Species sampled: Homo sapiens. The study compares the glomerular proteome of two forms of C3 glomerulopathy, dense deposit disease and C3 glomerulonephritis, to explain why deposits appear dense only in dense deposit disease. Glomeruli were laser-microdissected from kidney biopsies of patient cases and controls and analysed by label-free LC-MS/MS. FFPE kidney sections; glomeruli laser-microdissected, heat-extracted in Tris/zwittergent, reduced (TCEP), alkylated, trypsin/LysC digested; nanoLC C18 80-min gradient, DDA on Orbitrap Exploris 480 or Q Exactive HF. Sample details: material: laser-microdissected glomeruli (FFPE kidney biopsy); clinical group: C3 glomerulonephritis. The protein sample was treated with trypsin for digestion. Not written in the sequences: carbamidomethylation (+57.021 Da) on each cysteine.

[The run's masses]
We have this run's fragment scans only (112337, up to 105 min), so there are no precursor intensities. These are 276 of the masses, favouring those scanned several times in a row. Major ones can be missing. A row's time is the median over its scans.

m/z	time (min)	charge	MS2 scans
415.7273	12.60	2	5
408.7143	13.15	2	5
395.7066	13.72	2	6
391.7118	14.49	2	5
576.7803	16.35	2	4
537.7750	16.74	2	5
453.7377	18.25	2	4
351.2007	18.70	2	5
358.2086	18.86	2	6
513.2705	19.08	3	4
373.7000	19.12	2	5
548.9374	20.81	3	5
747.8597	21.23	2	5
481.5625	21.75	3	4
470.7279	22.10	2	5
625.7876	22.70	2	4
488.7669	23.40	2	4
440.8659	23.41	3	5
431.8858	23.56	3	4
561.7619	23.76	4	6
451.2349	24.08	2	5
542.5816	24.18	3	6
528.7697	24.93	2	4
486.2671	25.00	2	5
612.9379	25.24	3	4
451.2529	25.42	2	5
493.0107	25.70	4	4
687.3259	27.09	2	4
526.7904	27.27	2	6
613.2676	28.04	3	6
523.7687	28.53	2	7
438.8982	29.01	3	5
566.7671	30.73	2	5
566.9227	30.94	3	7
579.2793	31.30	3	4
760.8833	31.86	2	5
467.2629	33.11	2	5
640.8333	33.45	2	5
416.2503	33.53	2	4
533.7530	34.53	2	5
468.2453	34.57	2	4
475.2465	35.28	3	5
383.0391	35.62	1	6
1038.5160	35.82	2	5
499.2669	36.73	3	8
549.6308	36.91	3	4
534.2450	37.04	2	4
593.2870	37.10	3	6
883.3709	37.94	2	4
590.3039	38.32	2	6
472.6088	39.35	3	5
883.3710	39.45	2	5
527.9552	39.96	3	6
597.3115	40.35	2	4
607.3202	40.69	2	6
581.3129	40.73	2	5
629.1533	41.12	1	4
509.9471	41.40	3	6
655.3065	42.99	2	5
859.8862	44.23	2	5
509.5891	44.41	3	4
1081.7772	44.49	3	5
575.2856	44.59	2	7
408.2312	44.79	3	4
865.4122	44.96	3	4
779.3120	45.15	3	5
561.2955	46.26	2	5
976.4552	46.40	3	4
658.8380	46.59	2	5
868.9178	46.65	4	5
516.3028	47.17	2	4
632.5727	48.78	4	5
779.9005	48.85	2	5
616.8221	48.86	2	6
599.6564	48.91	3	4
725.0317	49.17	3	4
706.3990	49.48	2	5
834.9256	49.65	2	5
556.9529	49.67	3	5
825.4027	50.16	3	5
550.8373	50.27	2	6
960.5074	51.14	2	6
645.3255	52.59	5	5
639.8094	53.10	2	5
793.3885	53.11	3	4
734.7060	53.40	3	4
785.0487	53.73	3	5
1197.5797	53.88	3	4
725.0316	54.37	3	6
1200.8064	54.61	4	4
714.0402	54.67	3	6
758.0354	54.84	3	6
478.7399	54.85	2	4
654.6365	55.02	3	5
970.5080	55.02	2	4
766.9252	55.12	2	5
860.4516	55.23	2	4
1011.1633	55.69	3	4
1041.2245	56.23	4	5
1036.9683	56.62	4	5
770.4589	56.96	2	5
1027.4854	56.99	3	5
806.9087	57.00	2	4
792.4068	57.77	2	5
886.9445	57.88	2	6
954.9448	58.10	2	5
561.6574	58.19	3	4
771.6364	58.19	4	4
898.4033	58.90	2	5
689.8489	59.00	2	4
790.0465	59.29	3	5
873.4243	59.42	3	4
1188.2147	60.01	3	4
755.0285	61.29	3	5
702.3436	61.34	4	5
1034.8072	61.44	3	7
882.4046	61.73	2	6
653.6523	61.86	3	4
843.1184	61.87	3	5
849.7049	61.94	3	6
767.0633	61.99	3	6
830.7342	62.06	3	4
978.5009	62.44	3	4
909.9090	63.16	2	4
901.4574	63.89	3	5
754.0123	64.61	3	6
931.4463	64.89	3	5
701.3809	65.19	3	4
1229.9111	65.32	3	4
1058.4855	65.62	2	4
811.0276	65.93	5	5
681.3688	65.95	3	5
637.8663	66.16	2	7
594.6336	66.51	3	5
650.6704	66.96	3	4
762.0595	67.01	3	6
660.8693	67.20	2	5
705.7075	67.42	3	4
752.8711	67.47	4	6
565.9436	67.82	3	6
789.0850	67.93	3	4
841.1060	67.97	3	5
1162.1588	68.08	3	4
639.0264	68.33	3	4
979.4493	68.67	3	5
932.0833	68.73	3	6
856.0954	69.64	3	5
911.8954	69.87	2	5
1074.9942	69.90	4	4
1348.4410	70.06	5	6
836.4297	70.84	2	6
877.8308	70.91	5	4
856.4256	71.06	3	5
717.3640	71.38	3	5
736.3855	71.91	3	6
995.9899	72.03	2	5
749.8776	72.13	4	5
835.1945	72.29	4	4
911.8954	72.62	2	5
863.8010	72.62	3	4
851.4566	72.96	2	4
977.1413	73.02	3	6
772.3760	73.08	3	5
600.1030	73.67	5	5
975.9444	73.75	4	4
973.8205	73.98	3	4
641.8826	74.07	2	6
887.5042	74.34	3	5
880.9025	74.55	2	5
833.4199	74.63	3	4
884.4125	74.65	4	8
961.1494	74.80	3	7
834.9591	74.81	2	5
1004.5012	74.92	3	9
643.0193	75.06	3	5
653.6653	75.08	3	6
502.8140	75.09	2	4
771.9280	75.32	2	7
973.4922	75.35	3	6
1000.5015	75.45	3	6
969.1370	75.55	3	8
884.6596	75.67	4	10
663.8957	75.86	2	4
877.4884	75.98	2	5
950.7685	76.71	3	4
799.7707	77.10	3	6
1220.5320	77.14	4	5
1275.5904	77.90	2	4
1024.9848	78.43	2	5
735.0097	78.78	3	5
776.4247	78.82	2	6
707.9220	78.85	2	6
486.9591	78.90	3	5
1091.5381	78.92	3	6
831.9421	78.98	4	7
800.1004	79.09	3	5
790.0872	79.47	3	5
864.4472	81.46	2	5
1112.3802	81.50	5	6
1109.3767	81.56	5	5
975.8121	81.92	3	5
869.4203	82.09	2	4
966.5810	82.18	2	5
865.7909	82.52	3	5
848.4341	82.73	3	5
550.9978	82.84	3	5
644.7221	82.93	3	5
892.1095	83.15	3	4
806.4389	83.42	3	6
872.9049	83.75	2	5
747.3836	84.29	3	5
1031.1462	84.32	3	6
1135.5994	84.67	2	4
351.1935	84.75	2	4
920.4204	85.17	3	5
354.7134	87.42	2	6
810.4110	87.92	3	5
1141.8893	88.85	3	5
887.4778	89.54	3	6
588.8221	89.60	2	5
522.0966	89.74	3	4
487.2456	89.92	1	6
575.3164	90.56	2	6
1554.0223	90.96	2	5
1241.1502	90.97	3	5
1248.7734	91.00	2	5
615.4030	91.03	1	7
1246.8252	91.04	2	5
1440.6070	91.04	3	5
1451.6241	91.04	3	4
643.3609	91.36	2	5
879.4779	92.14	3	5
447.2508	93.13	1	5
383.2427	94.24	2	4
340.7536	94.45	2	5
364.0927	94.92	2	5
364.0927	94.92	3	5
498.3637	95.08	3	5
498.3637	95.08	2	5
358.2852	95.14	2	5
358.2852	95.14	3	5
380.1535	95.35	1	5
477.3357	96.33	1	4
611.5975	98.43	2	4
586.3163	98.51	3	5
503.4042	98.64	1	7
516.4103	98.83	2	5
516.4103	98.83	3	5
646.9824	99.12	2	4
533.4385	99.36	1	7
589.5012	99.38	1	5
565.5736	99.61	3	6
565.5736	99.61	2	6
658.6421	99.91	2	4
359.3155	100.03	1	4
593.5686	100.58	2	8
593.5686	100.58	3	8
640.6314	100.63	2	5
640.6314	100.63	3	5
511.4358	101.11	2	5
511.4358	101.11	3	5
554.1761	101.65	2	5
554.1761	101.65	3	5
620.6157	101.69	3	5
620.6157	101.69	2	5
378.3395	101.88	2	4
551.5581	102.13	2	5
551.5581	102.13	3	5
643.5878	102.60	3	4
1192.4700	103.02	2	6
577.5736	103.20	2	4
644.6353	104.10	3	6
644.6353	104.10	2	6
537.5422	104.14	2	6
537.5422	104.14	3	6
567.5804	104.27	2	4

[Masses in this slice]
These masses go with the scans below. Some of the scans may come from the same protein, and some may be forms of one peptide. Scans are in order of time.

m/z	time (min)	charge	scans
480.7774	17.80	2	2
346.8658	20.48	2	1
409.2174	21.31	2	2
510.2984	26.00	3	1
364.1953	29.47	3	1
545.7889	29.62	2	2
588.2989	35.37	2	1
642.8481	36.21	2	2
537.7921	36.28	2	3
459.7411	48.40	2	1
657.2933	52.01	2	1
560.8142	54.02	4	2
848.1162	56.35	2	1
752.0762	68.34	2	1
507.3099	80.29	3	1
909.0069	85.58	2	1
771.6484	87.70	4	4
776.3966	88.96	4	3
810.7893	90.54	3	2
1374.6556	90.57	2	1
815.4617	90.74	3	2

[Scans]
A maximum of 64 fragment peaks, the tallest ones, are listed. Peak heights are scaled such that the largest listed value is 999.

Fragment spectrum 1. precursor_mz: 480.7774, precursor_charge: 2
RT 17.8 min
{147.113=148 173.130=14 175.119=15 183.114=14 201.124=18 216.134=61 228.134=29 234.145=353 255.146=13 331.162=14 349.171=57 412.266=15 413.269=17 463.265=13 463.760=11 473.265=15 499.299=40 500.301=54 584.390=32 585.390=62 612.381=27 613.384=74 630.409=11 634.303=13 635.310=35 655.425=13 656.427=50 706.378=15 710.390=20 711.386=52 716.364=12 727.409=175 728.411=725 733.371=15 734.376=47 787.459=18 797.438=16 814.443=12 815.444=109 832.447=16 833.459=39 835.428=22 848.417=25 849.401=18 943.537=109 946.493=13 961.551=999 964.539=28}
Best hit: RALASIDSK [0.99]
Explained peaks:
  234.145 y2
  727.409 b7
  147.113 y1
  216.134 y2-H2O
  349.171 y3
  499.299 b5
  584.390 a6
  612.381 b6
  710.390 b7-NH3
  412.266 b4
  331.162 y3-H2O
  814.443 b8

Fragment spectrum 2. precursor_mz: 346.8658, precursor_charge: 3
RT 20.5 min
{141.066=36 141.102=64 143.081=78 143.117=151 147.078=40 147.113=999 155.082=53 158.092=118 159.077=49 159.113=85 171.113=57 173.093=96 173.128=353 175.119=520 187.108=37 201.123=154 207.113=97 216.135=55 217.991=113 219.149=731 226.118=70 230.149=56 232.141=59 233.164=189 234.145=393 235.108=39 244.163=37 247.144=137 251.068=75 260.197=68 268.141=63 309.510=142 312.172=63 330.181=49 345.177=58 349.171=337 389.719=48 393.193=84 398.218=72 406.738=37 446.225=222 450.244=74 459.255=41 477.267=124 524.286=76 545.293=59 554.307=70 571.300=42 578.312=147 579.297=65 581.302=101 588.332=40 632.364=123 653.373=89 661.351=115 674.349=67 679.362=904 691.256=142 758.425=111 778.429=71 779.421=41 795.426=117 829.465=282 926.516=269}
Best hit: IFVTTKN(deam)SK [0.99]
Explained peaks:
  147.113 y1
  679.362 y6
  234.145 y2
  349.171 y3
  446.225 internal TTKN(deam)
  233.164 a2
  578.312 y5
  477.267 y4
  661.351 y6-H2O
  778.429 y7
  345.177 internal TKN(deam)
  216.135 y2-H2O
  389.719 y7++
  459.255 y4-H2O

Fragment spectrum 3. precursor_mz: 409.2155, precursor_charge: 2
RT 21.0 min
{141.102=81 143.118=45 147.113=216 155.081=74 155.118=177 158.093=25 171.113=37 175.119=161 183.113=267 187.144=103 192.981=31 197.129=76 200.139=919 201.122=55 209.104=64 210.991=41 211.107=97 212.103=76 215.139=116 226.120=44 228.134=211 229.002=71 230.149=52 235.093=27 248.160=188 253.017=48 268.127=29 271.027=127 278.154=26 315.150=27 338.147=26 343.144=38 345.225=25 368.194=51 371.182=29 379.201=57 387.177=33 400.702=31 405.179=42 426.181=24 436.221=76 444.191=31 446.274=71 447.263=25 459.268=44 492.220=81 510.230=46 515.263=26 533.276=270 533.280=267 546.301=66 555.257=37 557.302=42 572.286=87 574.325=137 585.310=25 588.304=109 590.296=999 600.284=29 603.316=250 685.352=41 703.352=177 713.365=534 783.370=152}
Best hit: NLGPGMTK [0.99]
Explained peaks:
  590.296 y6
  200.139 a2
  533.276 y5
  147.113 y1
  228.134 b2
  248.160 y2
  211.107 b2-NH3
  572.286 y6-H2O
  436.221 y4
  212.103 internal GPG
  155.081 internal GP
  379.201 y3
  230.149 y2-H2O
  143.118 internal LG-CO
  343.144 internal GPGM
  171.113 internal LG
  400.702 parent-NH3++
  268.127 b3-NH3
  515.263 y5-H2O

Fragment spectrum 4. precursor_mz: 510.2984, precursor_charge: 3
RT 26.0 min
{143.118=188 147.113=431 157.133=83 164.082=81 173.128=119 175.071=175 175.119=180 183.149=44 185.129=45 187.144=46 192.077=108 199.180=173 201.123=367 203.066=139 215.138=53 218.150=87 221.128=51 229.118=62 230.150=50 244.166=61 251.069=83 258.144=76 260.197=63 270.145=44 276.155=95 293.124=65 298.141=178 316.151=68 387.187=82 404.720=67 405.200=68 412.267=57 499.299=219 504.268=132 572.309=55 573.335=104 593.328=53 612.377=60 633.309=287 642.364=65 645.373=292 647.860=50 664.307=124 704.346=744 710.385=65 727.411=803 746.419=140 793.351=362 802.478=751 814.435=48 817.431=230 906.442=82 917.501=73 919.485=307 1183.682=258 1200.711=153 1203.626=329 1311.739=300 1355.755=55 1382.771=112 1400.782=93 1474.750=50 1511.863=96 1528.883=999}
Against scan 1, the neutral mass is about 568.33 Da heavier. The peaks in common include scan 1's b4, b5, b6, b7, b8 and y1. Shifted by that mass: scan 1's y2 to 802.478 (y7 here), y3 to 917.501 (y8 here).
Best hit: RALASIDSK(me)LNQAK [0.90]
Explained peaks:
  1528.883 parent
  727.411 b7
  802.478 y7
  147.113 y1
  201.123 y2-NH3
  1311.739 b12
  1183.682 b11
  499.299 b5
  298.141 internal SID-H2O
  1382.771 b13
  573.335 y5
  218.150 y2
  387.187 internal ASID
  917.501 y8
  316.151 internal SID
  642.364 y12-H2O++
  710.385 b7-NH3
  612.377 b6
  412.267 b4
  1355.755 y13-NH3
  647.860 b12-NH3++
  814.435 b8

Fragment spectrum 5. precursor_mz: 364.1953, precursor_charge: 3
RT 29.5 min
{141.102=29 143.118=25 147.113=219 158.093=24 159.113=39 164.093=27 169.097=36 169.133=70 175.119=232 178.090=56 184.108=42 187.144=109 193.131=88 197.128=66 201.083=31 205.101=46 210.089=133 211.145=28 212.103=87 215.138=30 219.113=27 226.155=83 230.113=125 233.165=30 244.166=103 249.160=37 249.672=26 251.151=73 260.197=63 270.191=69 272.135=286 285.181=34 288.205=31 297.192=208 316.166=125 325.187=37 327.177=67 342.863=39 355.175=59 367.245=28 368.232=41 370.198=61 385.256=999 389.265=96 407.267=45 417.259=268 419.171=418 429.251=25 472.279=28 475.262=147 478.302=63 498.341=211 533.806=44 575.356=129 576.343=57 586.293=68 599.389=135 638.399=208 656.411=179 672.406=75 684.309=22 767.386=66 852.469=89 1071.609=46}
Best hit: RDM(ox)PPAFIK [0.99]
Explained peaks:
  419.171 b3
  272.135 b2
  147.113 y1
  210.089 b3++
  575.356 y5
  316.166 internal PAF
  672.406 y6
  767.386 b7-CH4SO
  260.197 y2
  478.302 y4
  355.175 b3-CH4SO
  407.267 y3
  342.863 parent-CH4SO+++
  201.083 b3-H2O++
  429.251 internal PAFI
  684.309 b6

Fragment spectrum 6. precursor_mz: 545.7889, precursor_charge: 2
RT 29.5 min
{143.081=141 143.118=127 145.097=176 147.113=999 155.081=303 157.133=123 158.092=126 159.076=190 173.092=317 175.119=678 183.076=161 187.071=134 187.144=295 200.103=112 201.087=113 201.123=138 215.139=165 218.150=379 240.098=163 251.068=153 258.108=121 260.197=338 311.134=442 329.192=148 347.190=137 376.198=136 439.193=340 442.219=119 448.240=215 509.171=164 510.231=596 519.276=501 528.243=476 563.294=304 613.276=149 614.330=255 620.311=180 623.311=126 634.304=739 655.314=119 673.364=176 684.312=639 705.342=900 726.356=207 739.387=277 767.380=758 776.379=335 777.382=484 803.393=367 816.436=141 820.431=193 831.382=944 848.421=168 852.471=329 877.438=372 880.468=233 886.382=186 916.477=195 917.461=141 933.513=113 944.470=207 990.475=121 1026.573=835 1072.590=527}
The same neutral mass as scan 5, at another charge and at about the same time. Shared peaks include scan 5's b6, y1 and y2.
Best hit: RDM(ox)PPAFIK [0.95]
Explained peaks:
  147.113 y1
  831.382 b7
  767.380 b7-CH4SO
  684.312 b6
  260.197 y2
  880.468 b8-CH4SO
  944.470 b8
  620.311 b6-CH4SO
  613.276 b5
Further peaks fit a co-eluting peptide: RLFPTGGSVR/2 at m/z 545.31, with y1 175.119, y7 673.364, b8 816.436, y8 820.431, y9 933.513

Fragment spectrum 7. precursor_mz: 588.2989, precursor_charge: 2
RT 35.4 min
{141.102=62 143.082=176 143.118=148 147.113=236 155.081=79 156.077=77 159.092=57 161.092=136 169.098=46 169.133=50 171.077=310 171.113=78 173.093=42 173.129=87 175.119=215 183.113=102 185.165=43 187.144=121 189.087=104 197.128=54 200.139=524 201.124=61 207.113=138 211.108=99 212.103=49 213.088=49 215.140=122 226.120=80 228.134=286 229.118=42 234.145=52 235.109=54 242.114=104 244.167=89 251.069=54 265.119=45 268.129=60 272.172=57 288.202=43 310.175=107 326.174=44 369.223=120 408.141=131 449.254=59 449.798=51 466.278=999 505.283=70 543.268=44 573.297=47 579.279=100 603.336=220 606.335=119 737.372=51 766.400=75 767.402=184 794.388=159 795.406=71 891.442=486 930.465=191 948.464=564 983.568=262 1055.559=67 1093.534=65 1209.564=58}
Relative to scan 3, the neutral mass is about 358.17 Da heavier. Shared peaks include scan 3's b2 and y1. Moved by the same mass: scan 3's y2 to 606.335 (y5 here), y3 to 737.372 (y6 here), y4 to 794.388 (y7 here), y5 to 891.442 (y8 here), y6 to 948.464 (y9 here).
Best hit: NLGPGMTK(fo)MAK [0.85]; or none of these [0.15]
Explained peaks:
  948.464 y9
  200.139 a2
  891.442 y8
  228.134 b2
  147.113 y1
  930.465 y9-H2O
  794.388 y7
  606.335 y5
  211.108 b2-NH3
  505.283 y4
  201.124 y2-NH3
  268.129 b3-NH3
  737.372 y6
  212.103 internal GPG

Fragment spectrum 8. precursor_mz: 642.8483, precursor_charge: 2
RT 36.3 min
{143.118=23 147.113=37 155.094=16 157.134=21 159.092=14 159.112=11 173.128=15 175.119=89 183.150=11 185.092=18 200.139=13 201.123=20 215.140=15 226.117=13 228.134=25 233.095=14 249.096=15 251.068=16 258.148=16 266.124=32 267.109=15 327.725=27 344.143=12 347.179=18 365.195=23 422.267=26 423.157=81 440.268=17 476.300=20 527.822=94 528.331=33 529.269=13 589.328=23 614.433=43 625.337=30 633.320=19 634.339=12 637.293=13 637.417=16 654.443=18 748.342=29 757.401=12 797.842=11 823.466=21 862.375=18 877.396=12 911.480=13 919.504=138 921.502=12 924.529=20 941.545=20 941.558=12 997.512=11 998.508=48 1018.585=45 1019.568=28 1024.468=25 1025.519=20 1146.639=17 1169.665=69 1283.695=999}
Best hit: DDITGEPLIRR [0.99]
Explained peaks:
  527.822 y9++
  175.119 y1
  1169.665 y10
  327.725 y5++
  924.529 y8-NH3
  654.443 y5
  637.417 y5-NH3
  344.143 b3
  634.339 parent-NH3++
  941.558 y8

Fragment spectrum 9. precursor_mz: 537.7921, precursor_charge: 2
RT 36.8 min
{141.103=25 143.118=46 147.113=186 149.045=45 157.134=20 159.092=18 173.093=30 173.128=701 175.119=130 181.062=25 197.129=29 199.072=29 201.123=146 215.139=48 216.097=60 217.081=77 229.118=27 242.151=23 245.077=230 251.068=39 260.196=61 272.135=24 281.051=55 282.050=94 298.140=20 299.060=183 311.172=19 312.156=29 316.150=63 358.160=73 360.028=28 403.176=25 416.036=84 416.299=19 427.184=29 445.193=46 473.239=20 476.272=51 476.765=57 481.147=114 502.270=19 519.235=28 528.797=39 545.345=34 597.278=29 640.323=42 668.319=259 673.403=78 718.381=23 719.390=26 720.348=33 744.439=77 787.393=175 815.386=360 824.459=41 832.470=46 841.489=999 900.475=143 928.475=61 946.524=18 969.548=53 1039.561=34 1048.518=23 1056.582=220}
Against scan 6, the neutral mass is about 15.99 Da lighter. The peaks in common include scan 6's y1 and y2. Moved by the same mass: that scan's b5 to 597.278, b6 to 668.319, b7 to 815.386, b8 to 928.475.
Best hit: RDMPPAFIK [0.99]
Explained peaks:
  815.386 b7
  668.319 b6
  147.113 y1
  787.393 a7
  900.475 a8
  260.196 y2
  928.475 b8
  640.323 a6
  597.278 b5
  403.176 b3
  272.135 b2
Further peaks fit a co-eluting peptide: SLDEISQPAQELKR/3 at m/z 538.62, with y1 175.119, b2 201.123, b3 316.150, y3 416.299, b4 445.193, y4 545.345, y5 673.403, y6 744.439, y7 841.489, y8 969.548, y9 1056.582

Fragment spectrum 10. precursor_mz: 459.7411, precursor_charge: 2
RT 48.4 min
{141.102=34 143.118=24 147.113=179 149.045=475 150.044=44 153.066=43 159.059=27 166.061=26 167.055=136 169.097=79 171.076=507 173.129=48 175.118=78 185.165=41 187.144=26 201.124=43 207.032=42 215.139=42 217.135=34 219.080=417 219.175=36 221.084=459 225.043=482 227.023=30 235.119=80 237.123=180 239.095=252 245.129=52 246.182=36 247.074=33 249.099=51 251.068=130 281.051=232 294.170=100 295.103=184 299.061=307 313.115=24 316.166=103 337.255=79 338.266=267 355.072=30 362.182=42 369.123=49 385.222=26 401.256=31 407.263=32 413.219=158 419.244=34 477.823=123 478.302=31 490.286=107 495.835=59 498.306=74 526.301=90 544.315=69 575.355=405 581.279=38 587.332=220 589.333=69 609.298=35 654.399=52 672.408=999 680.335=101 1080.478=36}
Against scan 5, this peptide measures about 172.10 Da lighter. Shared peaks include scan 5's y1, y3, y4, y5 and y6. Shifted by that mass: scan 5's b3 to 247.074 (b2 here).
Best hit: DMPPAFIK [0.95]
Explained peaks:
  672.408 y6
  219.080 a2
  575.355 y5
  147.113 y1
  413.219 internal PPAF
  316.166 internal PAF
  526.301 internal PPAFI
  247.074 b2
  407.263 y3
  478.302 y4
Further peaks fit a co-eluting peptide: VEHGSVALPAIMR/3 at m/z 460.59, with y1 175.118, y3 419.244, y5 587.332, b6 609.298, b7 680.335

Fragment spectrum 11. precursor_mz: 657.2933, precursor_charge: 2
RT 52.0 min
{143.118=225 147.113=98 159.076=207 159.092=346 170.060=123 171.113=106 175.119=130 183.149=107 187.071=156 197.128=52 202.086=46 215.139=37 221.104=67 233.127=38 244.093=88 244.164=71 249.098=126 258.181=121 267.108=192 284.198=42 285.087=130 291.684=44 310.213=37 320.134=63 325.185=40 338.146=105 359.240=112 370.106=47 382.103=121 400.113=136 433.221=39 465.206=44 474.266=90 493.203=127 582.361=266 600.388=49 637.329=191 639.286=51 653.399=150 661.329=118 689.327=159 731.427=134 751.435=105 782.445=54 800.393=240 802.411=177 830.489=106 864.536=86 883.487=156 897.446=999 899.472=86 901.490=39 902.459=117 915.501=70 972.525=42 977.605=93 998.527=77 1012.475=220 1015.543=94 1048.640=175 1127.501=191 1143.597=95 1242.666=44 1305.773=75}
Best hit: WDDPYYDIAR [0.99]
Explained peaks:
  897.446 y7
  159.092 imm W
  800.393 y6
  1012.475 y8
  637.329 y5
  1127.501 y9
  175.119 y1
  359.240 y3
  474.266 y4
Further peaks fit a co-eluting peptide: DAGEGLLAVQITDQEGKPK/3 at m/z 657.01, with y1 147.113, b2 187.071, b3 244.093, y2 244.164, y8 902.459, y9 1015.543, y10 1143.597, y11 1242.666

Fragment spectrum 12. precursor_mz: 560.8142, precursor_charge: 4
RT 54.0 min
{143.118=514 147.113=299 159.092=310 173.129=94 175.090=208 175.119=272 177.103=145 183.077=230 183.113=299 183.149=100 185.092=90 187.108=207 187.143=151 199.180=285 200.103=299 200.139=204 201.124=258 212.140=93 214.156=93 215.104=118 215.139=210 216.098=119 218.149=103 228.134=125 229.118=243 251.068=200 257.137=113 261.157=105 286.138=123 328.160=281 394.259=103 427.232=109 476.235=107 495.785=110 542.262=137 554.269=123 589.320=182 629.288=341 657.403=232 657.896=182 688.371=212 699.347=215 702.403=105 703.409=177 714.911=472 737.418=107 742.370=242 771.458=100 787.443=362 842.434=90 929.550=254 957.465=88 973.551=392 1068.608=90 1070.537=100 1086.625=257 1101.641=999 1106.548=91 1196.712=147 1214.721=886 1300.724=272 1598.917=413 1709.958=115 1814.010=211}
Best hit: AQQVSQGLDVLTAK(me)VENAARK [0.90]
Explained peaks:
  1101.641 y10
  1214.721 y11
  714.911 y13++
  1598.917 y15
  787.443 y7
  200.103 b2
  147.113 y1
  328.160 b3
  201.124 internal LD-CO
  929.550 y8
  229.118 internal LD
  657.403 y12++
  183.077 b2-NH3
  699.347 b7
  688.371 y6
  1814.010 y17
  215.139 internal LT
  187.108 internal VS
  200.139 internal QV-CO
  187.143 internal LT-CO
  1196.712 y11-H2O
  228.134 internal QV
  286.138 internal GLD
  216.098 internal SQ
  215.104 internal DV
  1709.958 y16-NH3
  427.232 b4
  771.458 y14++
  214.156 internal AK(me)

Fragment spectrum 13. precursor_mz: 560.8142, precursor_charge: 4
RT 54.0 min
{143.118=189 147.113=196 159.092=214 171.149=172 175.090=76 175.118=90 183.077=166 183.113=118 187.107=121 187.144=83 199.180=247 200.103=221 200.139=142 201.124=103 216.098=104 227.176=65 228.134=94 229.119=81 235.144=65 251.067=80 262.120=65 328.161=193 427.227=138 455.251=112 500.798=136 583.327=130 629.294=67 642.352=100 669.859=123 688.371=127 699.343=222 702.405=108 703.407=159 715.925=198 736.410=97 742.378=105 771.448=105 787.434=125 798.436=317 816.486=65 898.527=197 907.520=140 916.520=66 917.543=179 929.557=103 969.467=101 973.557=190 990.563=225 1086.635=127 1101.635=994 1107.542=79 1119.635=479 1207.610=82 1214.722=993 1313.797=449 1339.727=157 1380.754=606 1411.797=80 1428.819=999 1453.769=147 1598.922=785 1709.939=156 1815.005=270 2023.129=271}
Same precursor as scan 12 and at about the same time. The peaks in common include scan 12's y1, y6, y7, y8, y10, y11, y14++ and y15.
Best hit: AQQVSQGLDVLTAK(me)VENAARK [0.90]
Explained peaks:
  1428.819 y13
  1101.635 y10
  1214.722 y11
  1598.922 y15
  1313.797 y12
  2023.129 y19-H2O
  699.343 b7
  200.103 b2
  147.113 y1
  328.161 b3
  183.077 b2-NH3
  1709.939 y16-NH3
  200.139 internal QV-CO
  907.520 y17++
  427.227 b4
  500.798 y9++
  688.371 y6
  787.434 y7
  187.107 internal VS
  771.448 y14++
  216.098 internal SQ
  201.124 internal LD-CO
  929.557 y8
  228.134 internal QV
  229.119 internal LD
  1411.797 y13-NH3

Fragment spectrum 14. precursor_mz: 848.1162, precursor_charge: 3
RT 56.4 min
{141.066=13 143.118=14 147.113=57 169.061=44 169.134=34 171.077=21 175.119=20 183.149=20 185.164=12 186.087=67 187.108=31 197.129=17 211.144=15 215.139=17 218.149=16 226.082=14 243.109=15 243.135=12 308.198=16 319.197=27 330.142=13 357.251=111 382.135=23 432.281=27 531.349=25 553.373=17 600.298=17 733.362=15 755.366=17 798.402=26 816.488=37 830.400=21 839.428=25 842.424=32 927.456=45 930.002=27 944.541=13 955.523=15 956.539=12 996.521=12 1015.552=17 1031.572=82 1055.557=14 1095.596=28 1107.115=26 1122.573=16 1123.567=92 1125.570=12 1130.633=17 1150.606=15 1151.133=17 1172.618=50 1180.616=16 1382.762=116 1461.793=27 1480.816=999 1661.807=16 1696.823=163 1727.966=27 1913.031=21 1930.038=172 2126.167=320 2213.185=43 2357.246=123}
Best hit: GQGSSPVAMQK(me)AQQVSQGLDVLTAK [0.75]; or none of these [0.25]
Explained peaks:
  2126.167 y20
  1930.038 y18
  2357.246 y23
  1031.572 y10
  186.087 b2
  147.113 y1
  169.061 b2-NH3
  2213.185 y21
  816.488 y8
  930.002 y17++
  1727.966 y16
  319.197 y3
  432.281 y4
  531.349 y5
  1913.031 y18-NH3
  1130.633 y11
  218.149 y2
  1150.606 y22++
  243.109 b3
  226.082 b3-NH3
  330.142 b4
  944.541 y9

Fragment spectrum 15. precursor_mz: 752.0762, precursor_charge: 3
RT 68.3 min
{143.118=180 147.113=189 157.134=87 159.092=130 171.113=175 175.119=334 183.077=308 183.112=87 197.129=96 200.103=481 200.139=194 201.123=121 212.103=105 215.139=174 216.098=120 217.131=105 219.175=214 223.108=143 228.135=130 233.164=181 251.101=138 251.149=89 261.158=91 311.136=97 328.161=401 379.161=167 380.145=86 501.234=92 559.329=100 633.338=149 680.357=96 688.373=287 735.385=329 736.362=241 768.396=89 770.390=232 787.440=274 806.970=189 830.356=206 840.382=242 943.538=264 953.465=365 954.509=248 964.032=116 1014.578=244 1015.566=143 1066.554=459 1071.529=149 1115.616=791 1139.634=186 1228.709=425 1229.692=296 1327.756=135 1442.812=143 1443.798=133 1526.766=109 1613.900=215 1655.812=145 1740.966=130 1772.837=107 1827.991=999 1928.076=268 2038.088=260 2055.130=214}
Relative to scan 12, the neutral mass is about 13.98 Da heavier. Recurring here: that scan's b2, b3, y1, y6 and y7. Moved by the same mass: scan 12's y8 to 943.538, y10 to 1115.616, y11 to 1228.709, y17 to 1827.991.
Best hit: AQQVSQGLDVLTAK(fo)VENAARK [0.90]
Explained peaks:
  1827.991 y17
  1115.616 y10
  200.103 b2
  1228.709 y11
  328.161 b3
  183.077 b2-NH3
  688.373 y6
  787.440 y7
  943.538 y8
  2038.088 y19-NH3
  1014.578 y9
  2055.130 y19
  200.139 internal QV-CO
  147.113 y1
  806.970 y15++
  143.118 internal GL-CO
  171.113 internal GL
  215.139 internal LT
  1442.812 y13
  1327.756 y12
  228.135 internal QV
  1740.966 y16
  216.098 internal SQ
  964.032 y18++
  559.329 y5
  311.136 b3-NH3
  197.129 internal LT-H2O

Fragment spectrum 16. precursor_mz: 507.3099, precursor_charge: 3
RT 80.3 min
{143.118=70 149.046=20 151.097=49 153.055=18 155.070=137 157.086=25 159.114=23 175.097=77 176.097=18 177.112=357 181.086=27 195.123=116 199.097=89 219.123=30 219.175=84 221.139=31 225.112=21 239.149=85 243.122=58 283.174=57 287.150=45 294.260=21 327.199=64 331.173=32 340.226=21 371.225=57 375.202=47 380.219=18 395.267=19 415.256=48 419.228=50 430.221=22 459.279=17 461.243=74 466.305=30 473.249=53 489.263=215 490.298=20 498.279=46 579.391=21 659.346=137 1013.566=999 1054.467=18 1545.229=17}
Best hit: no confident match

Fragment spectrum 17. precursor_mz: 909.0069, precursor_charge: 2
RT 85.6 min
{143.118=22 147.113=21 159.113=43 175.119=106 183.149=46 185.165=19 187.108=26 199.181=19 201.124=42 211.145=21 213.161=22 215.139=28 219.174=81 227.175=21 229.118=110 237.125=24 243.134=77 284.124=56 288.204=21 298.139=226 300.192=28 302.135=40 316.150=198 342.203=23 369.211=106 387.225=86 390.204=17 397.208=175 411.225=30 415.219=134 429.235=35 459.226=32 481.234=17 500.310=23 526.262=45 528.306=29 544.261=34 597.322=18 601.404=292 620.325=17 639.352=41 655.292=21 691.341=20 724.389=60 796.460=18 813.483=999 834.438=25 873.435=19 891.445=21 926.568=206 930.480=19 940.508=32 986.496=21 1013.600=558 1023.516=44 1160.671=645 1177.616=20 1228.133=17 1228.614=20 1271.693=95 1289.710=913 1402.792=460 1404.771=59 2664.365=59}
Best hit: LDSVIEFSIPDSLLIR [0.99]
Explained peaks:
  813.483 y7
  1289.710 y11
  1160.671 y10
  1013.600 y9
  1402.792 y12
  601.404 y5
  298.139 b3-H2O
  926.568 y8
  316.150 b3
  397.208 b4-H2O
  415.219 b4
  229.118 b2
  175.119 y1
  1271.693 y11-H2O
  387.225 a4
  243.134 internal IE
  284.124 internal DSV-H2O
  183.149 internal IP-CO
  159.113 internal SV-CO
  201.124 a2
  302.135 internal DSV
  429.235 internal SVIE
  528.306 b5
  300.192 internal SVI
  215.139 internal IE-CO
  187.108 internal SV
  342.203 internal VIE
  500.310 a5
  213.161 internal VI
  227.175 internal LL
  211.145 internal IP
  891.445 b8
  288.204 y2
  873.435 b8-H2O
  185.165 internal VI-CO
  199.181 internal LL-CO
  796.460 y7-NH3
  390.204 internal IEF

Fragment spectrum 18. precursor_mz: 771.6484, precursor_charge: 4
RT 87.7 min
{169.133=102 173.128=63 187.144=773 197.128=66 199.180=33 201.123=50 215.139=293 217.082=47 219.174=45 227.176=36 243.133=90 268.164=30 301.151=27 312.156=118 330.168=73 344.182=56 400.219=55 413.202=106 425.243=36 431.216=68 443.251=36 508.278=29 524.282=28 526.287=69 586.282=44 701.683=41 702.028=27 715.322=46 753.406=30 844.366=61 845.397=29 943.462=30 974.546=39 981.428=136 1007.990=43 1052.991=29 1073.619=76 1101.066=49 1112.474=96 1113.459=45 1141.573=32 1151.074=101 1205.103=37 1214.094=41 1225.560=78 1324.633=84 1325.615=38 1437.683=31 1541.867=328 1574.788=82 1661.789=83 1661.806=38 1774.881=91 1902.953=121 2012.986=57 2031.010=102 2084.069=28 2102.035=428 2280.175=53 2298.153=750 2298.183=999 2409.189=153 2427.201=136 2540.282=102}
Best hit: TIESILEPVAQQISHLVIMHEEGEVD(-h2o)GK [0.85]; or none of these [0.15]
Explained peaks:
  187.144 a2
  2298.153 y21
  2102.035 y19
  215.139 b2
  2409.189 y22-H2O
  981.428 y9
  2427.201 y22
  1902.953 y17
  312.156 internal IES-H2O
  413.202 b4-H2O
  2540.282 y23
  2031.010 y18
  1112.474 y10
  1774.881 y16
  243.133 internal IE
  1324.633 y12
  1661.789 y15
  1574.788 y14
  1225.560 y11
  330.168 internal IES
  526.287 b5-H2O
  431.216 b4
  197.128 b2-H2O
  173.128 internal SI-CO
  844.366 y8
  2012.986 y18-H2O
  344.182 b3
  400.219 y4
  2280.175 y21-H2O
  201.123 internal SI
  1101.066 y20++
  217.082 internal ES
  715.322 y7
  586.282 y6
  1214.094 y22++
  1205.103 y22-H2O++
  227.176 internal IL
  443.251 internal IESI
  199.180 internal IL-CO
  1437.683 y13
  268.164 internal PVA
  943.462 y17-NH3++
  524.282 internal PVAQQ
  301.151 y3

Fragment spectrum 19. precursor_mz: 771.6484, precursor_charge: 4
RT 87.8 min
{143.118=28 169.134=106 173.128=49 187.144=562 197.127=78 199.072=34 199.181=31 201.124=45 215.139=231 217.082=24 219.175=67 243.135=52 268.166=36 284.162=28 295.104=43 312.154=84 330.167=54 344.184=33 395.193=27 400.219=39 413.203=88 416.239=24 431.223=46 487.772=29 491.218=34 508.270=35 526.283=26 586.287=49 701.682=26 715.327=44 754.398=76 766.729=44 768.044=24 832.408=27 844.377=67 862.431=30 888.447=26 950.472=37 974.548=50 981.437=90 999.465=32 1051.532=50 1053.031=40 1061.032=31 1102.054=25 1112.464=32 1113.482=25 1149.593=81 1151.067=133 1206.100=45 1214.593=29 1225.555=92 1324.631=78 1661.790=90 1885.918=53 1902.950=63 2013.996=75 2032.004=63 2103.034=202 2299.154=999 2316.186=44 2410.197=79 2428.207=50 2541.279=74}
The same precursor as scan 18 and at about the same time. Recurring here: scan 18's y7, y8, y9, y10, y11, y12, y15 and y17.
Best hit: TIESILEPVAQQISHLVIMHEEGEVD(-h2o)GK [0.80]; or TIESILEPVAQQISHLVIMHEEGE(-h2o)VDGK [0.05]; or none of these [0.15]
Same sequence; the site is what is uncertain.
Explained peaks (best match):
  187.144 a2
  215.139 b2
  1225.555 y11
  981.437 y9
  1661.790 y15
  413.203 b4-H2O
  1149.593 y21++
  2410.197 y22-NH3
  1324.631 y12
  197.127 b2-H2O
  2013.996 y18-NH3
  844.377 y8
  1902.950 y17
  330.167 internal IES
  1885.918 y17-NH3
  243.135 internal IE
  1051.532 y19++
  173.128 internal SI-CO
  586.287 y6
  431.223 b4
  201.124 internal SI
  715.327 y7
  766.729 y21+++
  400.219 y4
  268.166 internal PVA
  491.218 y9++
  199.072 internal ES-H2O
  344.184 b3
  1112.464 y10
  526.283 b5-H2O
  217.082 internal ES

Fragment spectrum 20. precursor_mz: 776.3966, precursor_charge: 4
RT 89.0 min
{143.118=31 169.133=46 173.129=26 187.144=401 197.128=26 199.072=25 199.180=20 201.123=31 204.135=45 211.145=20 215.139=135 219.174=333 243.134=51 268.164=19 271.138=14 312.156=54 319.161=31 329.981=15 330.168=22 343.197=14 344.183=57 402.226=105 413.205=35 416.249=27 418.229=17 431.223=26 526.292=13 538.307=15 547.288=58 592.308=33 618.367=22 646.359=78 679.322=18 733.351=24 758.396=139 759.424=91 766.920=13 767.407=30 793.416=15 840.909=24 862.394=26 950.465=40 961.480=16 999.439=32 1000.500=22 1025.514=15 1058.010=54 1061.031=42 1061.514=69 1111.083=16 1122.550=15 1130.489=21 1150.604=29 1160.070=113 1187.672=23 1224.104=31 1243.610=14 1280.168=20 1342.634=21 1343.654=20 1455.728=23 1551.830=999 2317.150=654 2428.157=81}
Against scan 18, this peptide measures about 18.99 Da heavier. The peaks in common include scan 18's b2 and b3. Moved by the same mass: scan 18's y21 to 2317.150.
Best hit: TIESILEPVAQQ(deam)ISHLVIMHEEGEVDGK [0.70]; or TIESILEPVAQ(deam)QISHLVIMHEEGEVDGK [0.15]; or none of these [0.15]
Same sequence; the site is what is uncertain.
Explained peaks (best match):
  2317.150 y21
  187.144 a2
  215.139 b2
  2428.157 y22-H2O
  344.183 b3
  312.156 internal IES-H2O
  204.135 y2
  1061.031 y19++
  413.205 b4-H2O
  999.439 y9
  319.161 y3
  862.394 y8
  197.128 b2-H2O
  1455.728 y13
  330.168 internal IES
  1130.489 y10
  1342.634 y12
  268.164 internal PVA
  418.229 y4
  961.480 y17++
  1025.514 y18++
  526.292 b5-H2O

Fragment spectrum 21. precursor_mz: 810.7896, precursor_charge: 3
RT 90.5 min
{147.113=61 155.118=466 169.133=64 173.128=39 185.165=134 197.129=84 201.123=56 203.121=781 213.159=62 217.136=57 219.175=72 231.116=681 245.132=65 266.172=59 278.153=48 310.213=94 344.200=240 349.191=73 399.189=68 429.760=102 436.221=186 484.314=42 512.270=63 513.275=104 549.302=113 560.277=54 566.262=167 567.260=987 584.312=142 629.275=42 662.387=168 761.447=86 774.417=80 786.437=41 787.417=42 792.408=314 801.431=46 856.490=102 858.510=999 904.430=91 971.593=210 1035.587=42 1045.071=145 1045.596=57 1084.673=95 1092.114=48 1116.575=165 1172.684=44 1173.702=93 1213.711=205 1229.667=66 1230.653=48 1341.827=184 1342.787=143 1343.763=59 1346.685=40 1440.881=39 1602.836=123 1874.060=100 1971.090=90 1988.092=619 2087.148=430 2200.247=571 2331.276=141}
Best hit: VMLVNSMNTVKELLPVLISAMK [0.99]
Explained peaks:
  858.510 y8
  203.121 a2
  231.116 b2
  1988.092 y18
  2200.247 y20
  2087.148 y19
  344.200 b3
  971.593 y9
  1213.711 y11
  436.221 y4
  1341.827 y12
  662.387 y6
  2331.276 y21
  185.165 internal LV-CO
  549.302 y5
  429.760 y8++
  1874.060 y17
  1084.673 y10
  310.213 internal LPV
  1971.090 y18-NH3
  761.447 y7
  197.129 internal PV
  349.191 y3
  245.132 internal ML
  169.133 internal PV-CO
  213.159 internal LV
  147.113 y1
  217.136 internal ML-CO
  201.123 internal TV
  1092.114 y20-NH3++
  278.153 y2
  1035.587 y19-NH3++
  484.314 internal KELL
  1346.685 b12
  173.128 internal TV-CO
  1440.881 y13

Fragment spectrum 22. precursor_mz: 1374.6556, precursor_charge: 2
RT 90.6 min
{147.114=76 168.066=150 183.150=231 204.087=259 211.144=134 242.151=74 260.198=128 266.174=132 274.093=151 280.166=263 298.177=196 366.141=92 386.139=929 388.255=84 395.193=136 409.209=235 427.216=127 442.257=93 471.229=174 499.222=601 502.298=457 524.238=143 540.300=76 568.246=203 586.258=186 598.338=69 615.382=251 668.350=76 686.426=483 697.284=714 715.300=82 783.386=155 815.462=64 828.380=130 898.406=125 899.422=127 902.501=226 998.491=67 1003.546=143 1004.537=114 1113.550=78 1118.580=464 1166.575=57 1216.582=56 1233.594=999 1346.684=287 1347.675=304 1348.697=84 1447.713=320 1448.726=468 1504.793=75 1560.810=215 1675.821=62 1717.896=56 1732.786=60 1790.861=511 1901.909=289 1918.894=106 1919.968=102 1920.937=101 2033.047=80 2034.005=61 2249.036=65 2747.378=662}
Best hit: unassigned

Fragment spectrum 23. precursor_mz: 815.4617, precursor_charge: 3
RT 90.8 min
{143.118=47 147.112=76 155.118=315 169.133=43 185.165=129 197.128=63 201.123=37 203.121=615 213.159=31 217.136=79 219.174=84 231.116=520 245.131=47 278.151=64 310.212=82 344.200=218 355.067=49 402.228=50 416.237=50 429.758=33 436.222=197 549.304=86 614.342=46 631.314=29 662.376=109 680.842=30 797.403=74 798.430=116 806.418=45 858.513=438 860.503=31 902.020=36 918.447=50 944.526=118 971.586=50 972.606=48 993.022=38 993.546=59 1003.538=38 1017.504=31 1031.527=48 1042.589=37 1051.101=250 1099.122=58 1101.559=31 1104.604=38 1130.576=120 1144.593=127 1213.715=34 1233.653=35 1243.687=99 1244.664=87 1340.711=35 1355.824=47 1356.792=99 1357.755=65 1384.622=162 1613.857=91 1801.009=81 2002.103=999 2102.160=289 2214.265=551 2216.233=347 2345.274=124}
Relative to scan 21, the neutral mass is about 14.02 Da heavier. Recurring here: that scan's y1, y2, y4, y5, y8, y8++, y9 and y11. Moved by the same mass: that scan's y12 to 1355.824, y18 to 2002.103, y20 to 2214.265, y21 to 2345.274.
Best hit: VMLVNSMNTVK(me)ELLPVLISAMK [0.90]
Explained peaks:
  2002.103 y18
  203.121 a2
  2214.265 y20
  231.116 b2
  858.513 y8
  1051.101 y19++
  344.200 b3
  436.222 y4
  185.165 internal LV-CO
  2345.274 y21
  944.526 y17++
  549.304 y5
  310.212 internal LPV
  1801.009 y16
  217.136 internal ML-CO
  147.112 y1
  278.151 y2
  197.128 internal PV
  1099.122 y20-NH3++
  971.586 y9
  245.131 internal ML
  1355.824 y12
  169.133 internal PV-CO
  1042.589 y19-NH3++
  201.123 internal TV
  1213.715 y11
  429.758 y8++
  213.159 internal LV
  680.842 b12++

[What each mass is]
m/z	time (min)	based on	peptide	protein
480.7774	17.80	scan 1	RALASIDSK	VCL
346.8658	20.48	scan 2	IFVTTKN(deam)SK	VCL
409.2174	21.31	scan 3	NLGPGMTK	VCL
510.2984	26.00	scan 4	RALASIDSK(me)LNQAK	VCL
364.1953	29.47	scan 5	RDM(ox)PPAFIK	VCL
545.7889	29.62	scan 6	RDM(ox)PPAFIK	VCL
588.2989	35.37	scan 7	NLGPGMTK(fo)MAK	VCL
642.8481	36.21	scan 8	DDITGEPLIRR	AK2
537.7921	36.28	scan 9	RDMPPAFIK	VCL
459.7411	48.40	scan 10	DMPPAFIK	VCL
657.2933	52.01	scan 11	WDDPYYDIAR	ARHGAP1
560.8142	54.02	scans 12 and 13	AQQVSQGLDVLTAK(me)VENAARK	VCL
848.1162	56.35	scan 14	GQGSSPVAMQK(me)AQQVSQGLDVLTAK (uncertain)	VCL, if the peptide is right
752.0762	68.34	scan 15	AQQVSQGLDVLTAK(fo)VENAARK	VCL
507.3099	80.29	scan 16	unknown	-
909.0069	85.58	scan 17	LDSVIEFSIPDSLLIR	AK2
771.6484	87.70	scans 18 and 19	TIESILEPVAQQISHLVIMHEEGEVD(-h2o)GK	VCL
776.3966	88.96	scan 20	TIESILEPVAQQ(deam)ISHLVIMHEEGEVDGK (site uncertain)	VCL
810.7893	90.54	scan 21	VMLVNSMNTVKELLPVLISAMK	VCL
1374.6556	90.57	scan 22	unknown	-
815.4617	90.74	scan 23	VMLVNSMNTVK(me)ELLPVLISAMK	VCL

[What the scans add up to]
- Scans 1, 2, 3, 4, 5, 6, 7, 9, 10, 12, 13, 15, 18, 19, 20, 21 and 23: 10 peptides of Vinculin (VCL, P18206). These scans cover residues 8-35, 72-80, 163-173, 189-219, 268-281 and 353-373 of its 1134 residues. Scan 14 may belong here too.
- Scans 8 and 17: 2 peptides of Adenylate kinase 2, mitochondrial (AK2, P54819). These scans cover residues 122-137 and 165-175 of its 239 residues.